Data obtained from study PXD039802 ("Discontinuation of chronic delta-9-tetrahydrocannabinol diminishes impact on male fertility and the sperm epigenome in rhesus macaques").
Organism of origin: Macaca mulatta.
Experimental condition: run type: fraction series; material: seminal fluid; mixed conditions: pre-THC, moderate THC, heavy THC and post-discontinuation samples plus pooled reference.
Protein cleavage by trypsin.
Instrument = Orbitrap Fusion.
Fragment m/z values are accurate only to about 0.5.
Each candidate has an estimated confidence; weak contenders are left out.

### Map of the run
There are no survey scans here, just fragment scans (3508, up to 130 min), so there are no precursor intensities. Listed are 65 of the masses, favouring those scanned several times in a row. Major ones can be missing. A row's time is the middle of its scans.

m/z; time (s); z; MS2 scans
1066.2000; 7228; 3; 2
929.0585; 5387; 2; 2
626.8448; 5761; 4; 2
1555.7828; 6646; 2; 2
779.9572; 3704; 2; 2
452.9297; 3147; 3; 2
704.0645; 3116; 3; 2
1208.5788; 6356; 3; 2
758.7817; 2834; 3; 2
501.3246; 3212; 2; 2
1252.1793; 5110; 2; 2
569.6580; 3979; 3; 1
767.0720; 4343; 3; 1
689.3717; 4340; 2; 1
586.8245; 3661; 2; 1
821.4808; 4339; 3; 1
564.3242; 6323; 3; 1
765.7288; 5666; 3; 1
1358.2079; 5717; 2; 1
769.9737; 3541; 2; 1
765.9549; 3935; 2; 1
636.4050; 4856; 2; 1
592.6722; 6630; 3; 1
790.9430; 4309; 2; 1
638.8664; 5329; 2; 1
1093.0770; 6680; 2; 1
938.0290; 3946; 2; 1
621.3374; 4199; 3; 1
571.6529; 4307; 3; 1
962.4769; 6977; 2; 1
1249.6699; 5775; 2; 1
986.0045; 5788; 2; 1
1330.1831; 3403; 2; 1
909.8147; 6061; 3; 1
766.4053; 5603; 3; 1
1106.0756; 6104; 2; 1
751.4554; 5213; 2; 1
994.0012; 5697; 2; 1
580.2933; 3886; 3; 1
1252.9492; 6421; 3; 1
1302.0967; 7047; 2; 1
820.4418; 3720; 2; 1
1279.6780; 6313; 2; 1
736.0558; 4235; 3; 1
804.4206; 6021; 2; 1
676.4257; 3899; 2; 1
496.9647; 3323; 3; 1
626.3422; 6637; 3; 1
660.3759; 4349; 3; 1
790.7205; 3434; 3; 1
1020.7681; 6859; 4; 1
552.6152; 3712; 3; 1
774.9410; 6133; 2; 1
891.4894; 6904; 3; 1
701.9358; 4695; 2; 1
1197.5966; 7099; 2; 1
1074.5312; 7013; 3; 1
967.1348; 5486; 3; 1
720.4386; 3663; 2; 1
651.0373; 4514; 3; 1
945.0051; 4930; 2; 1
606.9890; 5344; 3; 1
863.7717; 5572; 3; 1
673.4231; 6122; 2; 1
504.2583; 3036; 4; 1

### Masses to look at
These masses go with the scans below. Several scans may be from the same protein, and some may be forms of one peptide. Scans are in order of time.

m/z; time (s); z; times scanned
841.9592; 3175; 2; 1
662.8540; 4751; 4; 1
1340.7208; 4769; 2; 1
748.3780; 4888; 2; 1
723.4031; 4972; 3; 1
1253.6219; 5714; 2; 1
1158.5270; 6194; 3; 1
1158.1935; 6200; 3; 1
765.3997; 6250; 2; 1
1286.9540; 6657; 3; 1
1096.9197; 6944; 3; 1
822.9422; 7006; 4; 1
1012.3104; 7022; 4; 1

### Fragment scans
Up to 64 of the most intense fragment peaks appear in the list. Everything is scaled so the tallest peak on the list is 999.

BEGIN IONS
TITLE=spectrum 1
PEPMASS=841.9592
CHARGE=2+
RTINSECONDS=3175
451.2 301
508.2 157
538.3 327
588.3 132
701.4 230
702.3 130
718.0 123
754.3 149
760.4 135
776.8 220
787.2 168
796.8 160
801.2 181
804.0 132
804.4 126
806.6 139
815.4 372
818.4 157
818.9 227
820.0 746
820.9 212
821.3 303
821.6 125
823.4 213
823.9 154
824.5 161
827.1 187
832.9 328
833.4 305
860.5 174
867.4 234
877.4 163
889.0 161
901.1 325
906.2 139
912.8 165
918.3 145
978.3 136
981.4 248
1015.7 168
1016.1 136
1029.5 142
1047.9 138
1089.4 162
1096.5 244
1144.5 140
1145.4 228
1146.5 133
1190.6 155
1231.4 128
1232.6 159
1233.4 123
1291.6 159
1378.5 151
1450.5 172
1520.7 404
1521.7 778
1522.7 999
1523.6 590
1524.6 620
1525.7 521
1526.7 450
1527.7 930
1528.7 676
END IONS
Explained peaks: nothing assigned
Proposed sequence: unassigned

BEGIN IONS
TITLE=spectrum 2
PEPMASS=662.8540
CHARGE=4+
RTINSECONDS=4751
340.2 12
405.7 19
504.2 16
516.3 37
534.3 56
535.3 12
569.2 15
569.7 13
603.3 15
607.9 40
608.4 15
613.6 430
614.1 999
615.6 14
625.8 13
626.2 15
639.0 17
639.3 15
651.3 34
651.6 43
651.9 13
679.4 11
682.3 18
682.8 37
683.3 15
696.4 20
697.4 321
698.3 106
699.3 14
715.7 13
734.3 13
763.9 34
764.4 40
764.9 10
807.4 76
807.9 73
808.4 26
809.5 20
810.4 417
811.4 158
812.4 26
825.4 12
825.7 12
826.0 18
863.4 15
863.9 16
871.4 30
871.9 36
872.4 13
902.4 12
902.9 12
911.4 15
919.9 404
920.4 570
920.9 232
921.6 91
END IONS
Explained peaks: 763.9 y12++ | 807.4 y13++ +S | 871.9 y14++ +Q | 920.4 y15++ +P | 614.1 y15+++ | 534.3 b3 +(+304.21)-AGT | 697.4 b4 +Y | 810.4 b5 +L | 516.3 b3-H2O | 535.3 b3 13C | 698.3 b4 13C | 811.4 b5 13C
Proposed sequence: (+304.21)-AGTYLPQSYLIHEHMVITDR, secure
Protein: Integral membrane protein 2 (ITM2B, F7B0D0)

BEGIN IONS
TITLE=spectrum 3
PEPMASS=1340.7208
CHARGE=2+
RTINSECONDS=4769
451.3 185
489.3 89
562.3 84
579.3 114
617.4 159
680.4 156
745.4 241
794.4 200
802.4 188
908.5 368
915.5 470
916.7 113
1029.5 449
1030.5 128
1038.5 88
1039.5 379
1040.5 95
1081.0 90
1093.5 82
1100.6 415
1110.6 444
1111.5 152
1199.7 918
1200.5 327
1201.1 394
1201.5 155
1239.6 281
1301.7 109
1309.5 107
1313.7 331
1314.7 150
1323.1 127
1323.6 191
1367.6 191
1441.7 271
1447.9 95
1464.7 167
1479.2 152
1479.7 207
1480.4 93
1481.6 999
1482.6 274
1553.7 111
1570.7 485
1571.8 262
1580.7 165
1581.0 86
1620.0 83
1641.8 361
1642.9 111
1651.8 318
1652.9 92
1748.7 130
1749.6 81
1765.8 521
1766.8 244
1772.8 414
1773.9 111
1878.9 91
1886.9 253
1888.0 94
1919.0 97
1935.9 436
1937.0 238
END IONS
Explained peaks: 451.3 y1 +K(+304.21) | 579.3 y2 +Q | 680.4 y3 +T | 794.4 y4 +N | 908.5 y5 +N | 1039.5 y6 +M | 1110.6 y7 +A | 1239.6 y8 +E | 1367.6 y9 +Q | 1481.6 y10 +N | 1580.7 y11 +V | 1651.8 y12 +A | 1765.8 y13 +N | 1878.9 y14 +I | 1935.9 y15 +G | 489.3 b2 +(+304.21)-AI | 617.4 b3 +Q | 745.4 b4 +Q | 802.4 b5 +G | 915.5 b6 +I | 1029.5 b7 +N | 1100.6 b8 +A | 1199.7 b9 +V | 1313.7 b10 +N | 1441.7 b11 +Q | 1570.7 b12 +E | 1641.8 b13 +A | 1772.8 b14 +M | 1886.9 b15 +N | 562.3 y2-NH3 | 1093.5 y7-NH3 | 1464.7 y10-NH3 | 1748.7 y13-NH3 | 1553.7 b12-NH3 | 916.7 b6 13C | 1030.5 b7 13C | 1040.5 y6 13C | 1111.5 y7 13C | 1314.7 b10 13C | 1482.6 y10 13C | 1571.8 b12 13C | 1642.9 b13 13C | 1652.9 y12 13C | 1749.6 y13-NH3 13C | 1766.8 y13 13C | 1773.9 b14 13C | 1888.0 b15 13C | 1937.0 y15 13C
Proposed sequence: (+304.21)-AIQQGINAVNQEAMNNTQK(+304.21), secure
Protein: Long-chain-fatty-acid--CoA ligase ACSBG2 (ACSBG2, F6YKP9)

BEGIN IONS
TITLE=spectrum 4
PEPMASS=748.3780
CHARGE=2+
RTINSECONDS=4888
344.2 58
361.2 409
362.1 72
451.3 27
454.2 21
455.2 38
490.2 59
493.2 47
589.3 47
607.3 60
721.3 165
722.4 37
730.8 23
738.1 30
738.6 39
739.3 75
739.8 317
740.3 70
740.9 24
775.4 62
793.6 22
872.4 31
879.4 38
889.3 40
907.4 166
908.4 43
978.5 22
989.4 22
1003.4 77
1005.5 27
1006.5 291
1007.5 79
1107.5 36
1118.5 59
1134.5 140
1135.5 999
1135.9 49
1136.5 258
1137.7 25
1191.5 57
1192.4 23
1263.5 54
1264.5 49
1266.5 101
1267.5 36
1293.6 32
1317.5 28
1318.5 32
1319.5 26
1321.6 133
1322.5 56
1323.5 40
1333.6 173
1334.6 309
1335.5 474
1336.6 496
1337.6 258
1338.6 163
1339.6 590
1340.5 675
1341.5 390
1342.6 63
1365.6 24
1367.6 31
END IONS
Explained peaks: 361.2 y2 +WR | 490.2 y3 +E | 775.4 y5 +WV | 1003.4 y7 +NN | 1134.5 y8 +M | 493.2 b2 +(+304.21)-GM | 607.3 b3 +N | 721.3 b4 +N | 907.4 b5 +W | 1006.5 b6 +V | 1135.5 b7 +E | 1321.6 b8 +W | 344.2 y2-NH3 | 872.4 y6-NH3 | 989.4 b6-NH3 | 1118.5 b7-NH3 | 879.4 a5 | 978.5 a6 | 1107.5 a7 | 1293.6 a8 | 739.8 prec-H2O++ | 722.4 b4 13C | 908.4 b5 13C | 1007.5 b6 13C | 1322.5 b8 13C
Proposed sequence: (+304.21)-GMNNWVEWR, secure
Protein: Glycosyl hydrolases family 22 (GH22) domain-containing protein (EGK_08423, A0A8J8XDR6)

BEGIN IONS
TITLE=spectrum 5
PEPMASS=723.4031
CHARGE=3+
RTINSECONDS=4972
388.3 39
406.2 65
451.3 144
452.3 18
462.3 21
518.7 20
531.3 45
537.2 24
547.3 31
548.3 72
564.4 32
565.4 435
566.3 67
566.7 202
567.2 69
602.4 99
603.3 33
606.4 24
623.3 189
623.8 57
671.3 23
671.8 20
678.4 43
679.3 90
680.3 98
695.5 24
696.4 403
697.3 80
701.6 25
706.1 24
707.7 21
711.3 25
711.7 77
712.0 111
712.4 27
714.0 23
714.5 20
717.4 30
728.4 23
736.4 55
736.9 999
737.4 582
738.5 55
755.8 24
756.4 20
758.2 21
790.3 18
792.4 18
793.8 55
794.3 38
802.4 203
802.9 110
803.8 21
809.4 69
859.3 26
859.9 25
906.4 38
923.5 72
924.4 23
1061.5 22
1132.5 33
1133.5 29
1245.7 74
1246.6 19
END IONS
Explained peaks: 451.3 y1 +K(+304.21) | 565.4 y2 +N | 696.4 y3 +M | 809.4 y4 +L | 923.5 y5 +N | 462.3 y5++ | 406.2 b1 +(+304.21)-T | 602.4 b3 +PV | 1061.5 b7 | 531.3 b7++ | 1132.5 b8 +A | 566.7 b8++ | 1245.7 b9 +L | 623.3 b9++ | 680.3 b10++ +N | 736.9 b11++ +L | 802.4 b12++ +M | 548.3 y2-NH3 | 678.4 y3-H2O | 679.3 y3-NH3 | 452.3 y1 13C | 566.3 y2 13C | 603.3 b3 13C | 697.3 y3 13C | 924.4 y5 13C | 1133.5 b8 13C | 1246.6 b9 13C
Proposed sequence: (+304.21)-TPVSQEDALNLMNK(+304.21), secure
Protein: Vanin 2 (VNN2, A0A5F7ZPM4)

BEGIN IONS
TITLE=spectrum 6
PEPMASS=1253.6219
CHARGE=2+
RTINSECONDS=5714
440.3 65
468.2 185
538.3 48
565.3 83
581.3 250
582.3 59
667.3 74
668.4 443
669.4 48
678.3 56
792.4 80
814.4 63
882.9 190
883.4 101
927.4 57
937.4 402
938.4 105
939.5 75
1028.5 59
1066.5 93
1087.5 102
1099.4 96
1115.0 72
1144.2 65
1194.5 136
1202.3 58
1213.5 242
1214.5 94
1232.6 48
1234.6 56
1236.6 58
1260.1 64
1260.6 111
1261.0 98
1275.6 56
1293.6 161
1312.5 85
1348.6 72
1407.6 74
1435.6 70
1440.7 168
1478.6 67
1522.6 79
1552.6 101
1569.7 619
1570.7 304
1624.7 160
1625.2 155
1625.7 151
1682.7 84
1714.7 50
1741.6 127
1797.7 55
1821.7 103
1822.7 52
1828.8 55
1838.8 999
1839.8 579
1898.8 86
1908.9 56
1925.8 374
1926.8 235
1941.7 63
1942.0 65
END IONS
Explained peaks: nothing assigned
Proposed sequence: unassigned

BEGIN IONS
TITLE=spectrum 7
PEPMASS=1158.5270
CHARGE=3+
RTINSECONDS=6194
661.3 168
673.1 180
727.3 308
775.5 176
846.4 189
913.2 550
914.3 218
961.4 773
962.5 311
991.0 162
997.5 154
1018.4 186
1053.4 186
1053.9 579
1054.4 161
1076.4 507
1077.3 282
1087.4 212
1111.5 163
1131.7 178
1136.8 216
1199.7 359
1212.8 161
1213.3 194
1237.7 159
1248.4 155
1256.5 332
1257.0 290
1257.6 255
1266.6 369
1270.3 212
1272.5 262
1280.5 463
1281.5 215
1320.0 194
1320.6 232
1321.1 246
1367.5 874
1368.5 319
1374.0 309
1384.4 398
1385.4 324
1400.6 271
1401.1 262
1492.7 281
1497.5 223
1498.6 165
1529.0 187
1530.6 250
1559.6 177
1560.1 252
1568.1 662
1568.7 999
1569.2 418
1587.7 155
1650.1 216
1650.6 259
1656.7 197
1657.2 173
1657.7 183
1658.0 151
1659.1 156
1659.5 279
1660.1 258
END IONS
Explained peaks: 727.3 y5 | 913.2 y6 +W | 1076.4 y7 +Y | 1213.3 y8 +H | 1385.4 y10 +N(+0.98)G | 1498.6 y11 +I | 1053.9 y16++ | 1111.5 y17++ +D | 1257.0 y20++ +GSF | 1529.0 y25++ | 661.3 b3 +(+304.21)-INE | 775.5 b4 +N | 846.4 b5 +A | 961.4 b6 +D | 1018.4 b7 +G | 1367.5 b10 +SFD | 1530.6 b11 +Y | 1587.7 b12 +G | 1199.7 b19++ | 1374.0 b21++ +YW | 1568.7 b24++ +C(+57.02)ND | 1650.6 b25++ +Y | 1087.4 b8-H2O | 1559.6 a12 or b24-H2O++ | 914.3 y6 13C | 962.5 b6 13C | 1077.3 y7 13C | 1368.5 b10 13C
Proposed sequence: (+304.21)-INENADGSFDYGLFQIN(+0.98)GHYWC(+57.02)NDYR, favoured; or (+304.21)-INENADGSFDYGLFQINGHYWC(+57.02)NDYR selected as M+1, outside chance
Protein: Glycosyl hydrolases family 22 (GH22) domain-containing protein (EGK_08423, A0A8J8XDR6)

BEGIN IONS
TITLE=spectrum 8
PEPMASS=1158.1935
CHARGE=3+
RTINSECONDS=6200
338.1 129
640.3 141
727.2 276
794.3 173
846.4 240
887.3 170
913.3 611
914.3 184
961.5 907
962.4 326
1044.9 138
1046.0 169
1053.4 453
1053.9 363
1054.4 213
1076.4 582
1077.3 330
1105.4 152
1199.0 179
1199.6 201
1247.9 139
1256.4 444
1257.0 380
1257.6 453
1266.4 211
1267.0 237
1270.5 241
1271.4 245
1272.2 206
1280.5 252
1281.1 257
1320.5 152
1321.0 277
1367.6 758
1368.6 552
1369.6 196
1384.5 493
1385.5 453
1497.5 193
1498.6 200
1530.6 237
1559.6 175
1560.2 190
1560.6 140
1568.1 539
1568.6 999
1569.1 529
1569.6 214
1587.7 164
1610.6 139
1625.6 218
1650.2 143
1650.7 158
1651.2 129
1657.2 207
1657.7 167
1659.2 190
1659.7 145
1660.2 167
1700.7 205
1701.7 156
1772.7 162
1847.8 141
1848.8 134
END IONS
Explained peaks: 338.1 y2 +YR | 727.2 y5 +C(+57.02)ND | 913.3 y6 +W | 1076.4 y7 +Y | 1270.5 y9 +GH | 1384.5 y10 +N | 1497.5 y11 +I | 1625.6 y12 +Q | 1772.7 y13 +F | 887.3 y13++ | 1053.4 y16++ +YGL | 1256.4 y20++ | 846.4 b5 | 961.5 b6 +D | 1105.4 b8 +GS | 1367.6 b10 +FD | 1530.6 b11 +Y | 1587.7 b12 +G | 794.3 b12++ | 1700.7 b13 +L | 1847.8 b14 +F | 1199.0 b19++ | 1281.1 b20++ +Y | 1568.6 b24++ | 1650.2 b25++ +Y | 914.3 y6 13C | 962.4 b6 13C | 1077.3 y7 13C | 1368.6 b10 13C | 1385.5 y10 13C | 1498.6 y11 13C | 1701.7 b13 13C | 1848.8 b14 13C
Proposed sequence: (+304.21)-INENADGSFDYGLFQINGHYWC(+57.02)NDYR, secure
Protein: Glycosyl hydrolases family 22 (GH22) domain-containing protein (EGK_08423, A0A8J8XDR6)

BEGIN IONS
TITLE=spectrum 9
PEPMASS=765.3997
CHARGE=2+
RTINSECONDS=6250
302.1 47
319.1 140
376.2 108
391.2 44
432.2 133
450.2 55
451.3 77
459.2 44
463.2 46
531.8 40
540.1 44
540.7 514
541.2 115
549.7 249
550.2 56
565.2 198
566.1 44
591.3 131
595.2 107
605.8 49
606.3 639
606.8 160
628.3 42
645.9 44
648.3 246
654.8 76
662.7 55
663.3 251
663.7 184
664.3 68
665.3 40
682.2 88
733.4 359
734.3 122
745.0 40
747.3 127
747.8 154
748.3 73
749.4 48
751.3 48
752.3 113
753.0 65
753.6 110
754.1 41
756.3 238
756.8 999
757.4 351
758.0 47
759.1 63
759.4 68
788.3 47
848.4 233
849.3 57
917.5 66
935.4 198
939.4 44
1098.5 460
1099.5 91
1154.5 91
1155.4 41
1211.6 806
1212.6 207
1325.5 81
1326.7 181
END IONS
Explained peaks: 319.1 y2 +NW | 432.2 y3 +L | 595.2 y4 +Y | 682.2 y5 +S | 939.4 y8 +GIS | 1154.5 y10 +SQ | 376.2 b1 +(+304.21)-A | 463.2 b2 +S | 591.3 b3 +Q | 648.3 b4 +G | 848.4 b6 +IS | 935.4 b7 +S | 1098.5 b8 +Y | 1211.6 b9 +L | 1325.5 b10 +N | 302.1 y2-NH3 | 751.3 y6-H2O | 752.3 y6-NH3 | 917.5 b7-H2O | 733.4 a5 | 756.8 prec-H2O++ | 757.4 prec-NH3++ | 849.3 b6 13C | 1099.5 b8 13C | 1155.4 y10 13C | 1212.6 b9 13C
Proposed sequence: (+304.21)-ASQGISSYLNW, secure
Protein: IGKV1-28*01 (IGKV1-28, A0AA48P8T2)

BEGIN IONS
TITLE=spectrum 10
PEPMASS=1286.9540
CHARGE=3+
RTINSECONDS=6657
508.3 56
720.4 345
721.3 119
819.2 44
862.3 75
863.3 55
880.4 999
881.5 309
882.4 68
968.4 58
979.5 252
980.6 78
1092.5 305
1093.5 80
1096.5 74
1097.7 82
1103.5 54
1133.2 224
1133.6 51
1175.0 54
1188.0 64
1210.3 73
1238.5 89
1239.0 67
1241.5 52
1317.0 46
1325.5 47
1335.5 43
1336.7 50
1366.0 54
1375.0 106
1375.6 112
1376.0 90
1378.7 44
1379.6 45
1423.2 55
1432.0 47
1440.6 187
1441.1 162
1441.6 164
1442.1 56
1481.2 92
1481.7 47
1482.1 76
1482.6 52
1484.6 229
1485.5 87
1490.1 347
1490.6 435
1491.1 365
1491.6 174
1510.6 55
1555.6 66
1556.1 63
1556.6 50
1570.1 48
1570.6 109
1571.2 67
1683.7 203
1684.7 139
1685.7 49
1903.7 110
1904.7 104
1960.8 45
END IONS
Explained peaks: 508.3 y2 +GK(+304.21) | 720.4 y4 +PD | 880.4 y5 +C(+57.02) | 979.5 y6 +V | 1092.5 y7 +L | 1379.6 y10 +TSV | 1188.0 y20++ | 968.4 b6 | 1096.5 b7 +Q | 1484.6 b11 | 1555.6 b12 +A | 1683.7 b13 +Q | 1903.7 b15 +GY | 1960.8 b16 +G | 1175.0 b20++ | 1440.6 b25++ | 1490.6 b26++ +V | 1570.6 b27++ +C(+57.02) | 862.3 y5-H2O | 1325.5 b23-H2O++ | 1375.0 b24-H2O++ | 1481.2 b26-H2O++ | 721.3 y4 13C | 881.5 y5 13C | 980.6 y6 13C | 1093.5 y7 13C | 1485.5 b11 13C | 1684.7 b13 13C | 1904.7 b15 13C
Proposed sequence: (+304.21)-NYDGDVQSDSVAQGYGSLGMMTSVLVC(+57.02)PDGK(+304.21), probable
Protein: Isocitrate dehydrogenase [NADP] (IDH1, F7GN57)

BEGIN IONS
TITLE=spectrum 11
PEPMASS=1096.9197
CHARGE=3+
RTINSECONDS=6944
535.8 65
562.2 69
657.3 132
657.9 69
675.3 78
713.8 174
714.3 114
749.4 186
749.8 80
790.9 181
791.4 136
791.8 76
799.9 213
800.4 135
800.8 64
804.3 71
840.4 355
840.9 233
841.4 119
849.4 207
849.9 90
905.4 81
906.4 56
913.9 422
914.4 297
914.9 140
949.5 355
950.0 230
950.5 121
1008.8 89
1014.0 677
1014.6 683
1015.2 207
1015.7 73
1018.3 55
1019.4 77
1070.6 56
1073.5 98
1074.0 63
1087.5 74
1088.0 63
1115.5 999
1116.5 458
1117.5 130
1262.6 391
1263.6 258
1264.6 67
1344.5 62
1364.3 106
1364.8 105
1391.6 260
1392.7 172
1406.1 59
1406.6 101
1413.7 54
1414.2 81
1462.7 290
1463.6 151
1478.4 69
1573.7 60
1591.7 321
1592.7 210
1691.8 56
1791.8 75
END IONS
Explained peaks: 562.2 y4 | 675.3 y5 +I | 804.3 y6 +E | 905.4 y7 +T | 1018.3 y8 +L | 1115.5 y9 +P | 1262.6 y10 +F | 1391.6 y11 +E | 1462.7 y12 +A | 1591.7 y13 +E | 1791.8 y15 +TV | 1070.6 b4 | 535.8 b4++ | 713.8 b7++ +NEI | 749.4 b8++ +A | 799.9 b9++ +T | 849.4 b10++ +V | 913.9 b11++ +E | 949.5 b12++ +A | 1014.0 b13++ +E | 1087.5 b14++ +F | 1364.3 b19++ | 1414.2 b20++ +V | 1573.7 y13-H2O | 657.3 y5-H2O or b6++ | 906.4 y7 13C | 1116.5 y9 13C | 1263.6 y10 13C | 1392.7 y11 13C | 1463.6 y12 13C | 1592.7 y13 13C
Proposed sequence: (+304.21)-K(+304.21)FADNEIATVEAEFPLTEIVQC(+57.02)R, secure
Protein: Prostate and testis expressed 1 (PATE1, F6V9X3)

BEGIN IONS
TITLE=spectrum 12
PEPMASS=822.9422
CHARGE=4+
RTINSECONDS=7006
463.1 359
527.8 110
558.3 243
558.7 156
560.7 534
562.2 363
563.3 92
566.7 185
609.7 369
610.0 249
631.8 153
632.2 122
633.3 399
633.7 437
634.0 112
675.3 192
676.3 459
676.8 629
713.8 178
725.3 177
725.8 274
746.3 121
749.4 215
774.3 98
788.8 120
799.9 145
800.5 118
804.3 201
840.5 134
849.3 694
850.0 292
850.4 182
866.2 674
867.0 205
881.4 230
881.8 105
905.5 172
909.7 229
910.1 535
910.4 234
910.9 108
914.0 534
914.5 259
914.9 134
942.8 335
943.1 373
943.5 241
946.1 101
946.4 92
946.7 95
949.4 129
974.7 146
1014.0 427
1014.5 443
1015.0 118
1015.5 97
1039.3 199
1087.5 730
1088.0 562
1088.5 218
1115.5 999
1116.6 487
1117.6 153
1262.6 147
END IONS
Same neutral mass as scan 11, at another charge. The peaks in common include that scan's b13++, b14++, y4, y5, y6, y7, y9 and y10.
Explained peaks: 463.1 y3 +QC(+57.02)R | 562.2 y4 +V | 675.3 y5 +I | 804.3 y6 +E | 905.5 y7 +T | 1115.5 y9 +PL | 558.3 y9++ | 1262.6 y10 +F | 631.8 y10++ | 713.8 b7++ | 749.4 b8++ +A | 799.9 b9++ +T | 849.3 b10++ +V | 914.0 b11++ +E | 949.4 b12++ +A | 1014.5 b13++ +E | 1087.5 b14++ +F | 563.3 y4 13C | 1116.6 y9 13C
Proposed sequence: (+304.21)-K(+304.21)FADNEIATVEAEFPLTEIVQC(+57.02)R, secure
Protein: Prostate and testis expressed 1 (PATE1, F6V9X3)

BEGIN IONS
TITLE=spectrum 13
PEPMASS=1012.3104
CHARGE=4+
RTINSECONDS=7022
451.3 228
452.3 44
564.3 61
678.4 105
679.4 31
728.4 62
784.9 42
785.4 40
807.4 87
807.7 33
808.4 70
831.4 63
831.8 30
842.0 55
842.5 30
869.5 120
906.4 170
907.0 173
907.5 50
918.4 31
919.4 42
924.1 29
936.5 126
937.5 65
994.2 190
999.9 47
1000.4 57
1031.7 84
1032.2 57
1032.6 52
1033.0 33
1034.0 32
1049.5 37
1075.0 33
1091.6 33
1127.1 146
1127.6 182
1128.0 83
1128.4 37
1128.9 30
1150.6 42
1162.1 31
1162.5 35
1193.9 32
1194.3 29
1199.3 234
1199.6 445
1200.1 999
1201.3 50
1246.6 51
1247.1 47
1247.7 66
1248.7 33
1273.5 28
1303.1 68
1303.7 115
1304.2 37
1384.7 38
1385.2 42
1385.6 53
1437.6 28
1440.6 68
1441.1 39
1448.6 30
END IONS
Explained peaks: 451.3 y1 +K(+304.21) | 564.3 y2 +I | 678.4 y3 +N | 807.4 y4 +E | 936.5 y5 +E | 1150.6 y7 +TI | 728.4 b7++ | 784.9 b8++ +L | 842.0 b9++ +N | 907.0 b10++ +E | 1091.6 b14++ | 1127.6 b15++ +A | 1246.6 b18++ +PAA | 1303.7 b19++ +L | 1199.6 b27+++ | 918.4 y5-H2O | 919.4 y5-NH3 | 452.3 y1 13C | 679.4 y3 13C | 937.5 y5 13C
Proposed sequence: (+304.21)-YIK(+304.21)DDVILNEPSADAPAALYQTIEENIK(+304.21), secure
Protein: Integral membrane protein 2 (ITM2B, F7B0D0)

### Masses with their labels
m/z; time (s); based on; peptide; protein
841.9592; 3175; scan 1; unknown; -
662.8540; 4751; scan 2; (+304.21)-AGTYLPQSYLIHEHMVITDR; ITM2B
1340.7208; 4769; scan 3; (+304.21)-AIQQGINAVNQEAMNNTQK(+304.21); ACSBG2
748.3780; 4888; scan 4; (+304.21)-GMNNWVEWR; Glycosyl hydrolases family 22 (GH22) domain-containing protein (A0A8J8XDR6)
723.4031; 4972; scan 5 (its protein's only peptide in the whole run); (+304.21)-TPVSQEDALNLMNK(+304.21); VNN2 (rests on one peptide)
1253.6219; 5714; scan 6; unknown; -
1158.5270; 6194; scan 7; (+304.21)-INENADGSFDYGLFQIN(+0.98)GHYWC(+57.02)NDYR (uncertain); Glycosyl hydrolases family 22 (GH22) domain-containing protein (A0A8J8XDR6)
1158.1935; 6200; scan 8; (+304.21)-INENADGSFDYGLFQINGHYWC(+57.02)NDYR; Glycosyl hydrolases family 22 (GH22) domain-containing protein (A0A8J8XDR6)
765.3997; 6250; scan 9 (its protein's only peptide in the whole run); (+304.21)-ASQGISSYLNW; IGKV1-28 (rests on one peptide)
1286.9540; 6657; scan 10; (+304.21)-NYDGDVQSDSVAQGYGSLGMMTSVLVC(+57.02)PDGK(+304.21); IDH1
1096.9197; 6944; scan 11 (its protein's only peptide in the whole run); (+304.21)-K(+304.21)FADNEIATVEAEFPLTEIVQC(+57.02)R; PATE1 (rests on one peptide)
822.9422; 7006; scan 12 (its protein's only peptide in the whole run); (+304.21)-K(+304.21)FADNEIATVEAEFPLTEIVQC(+57.02)R; PATE1 (rests on one peptide)
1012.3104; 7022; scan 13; (+304.21)-YIK(+304.21)DDVILNEPSADAPAALYQTIEENIK(+304.21); ITM2B

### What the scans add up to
- Scans 2 and 13: 2 peptides of Integral membrane protein 2 (ITM2B, F7B0D0). These scans cover residues 93-120 and 189-208 of its 266 residues.
- Scans 4, 7 and 8: 2 peptides of Glycosyl hydrolases family 22 (GH22) domain-containing protein (EGK_08423, A0A8J8XDR6). These scans cover residues 62-87 and 122-130 of its 148 residues.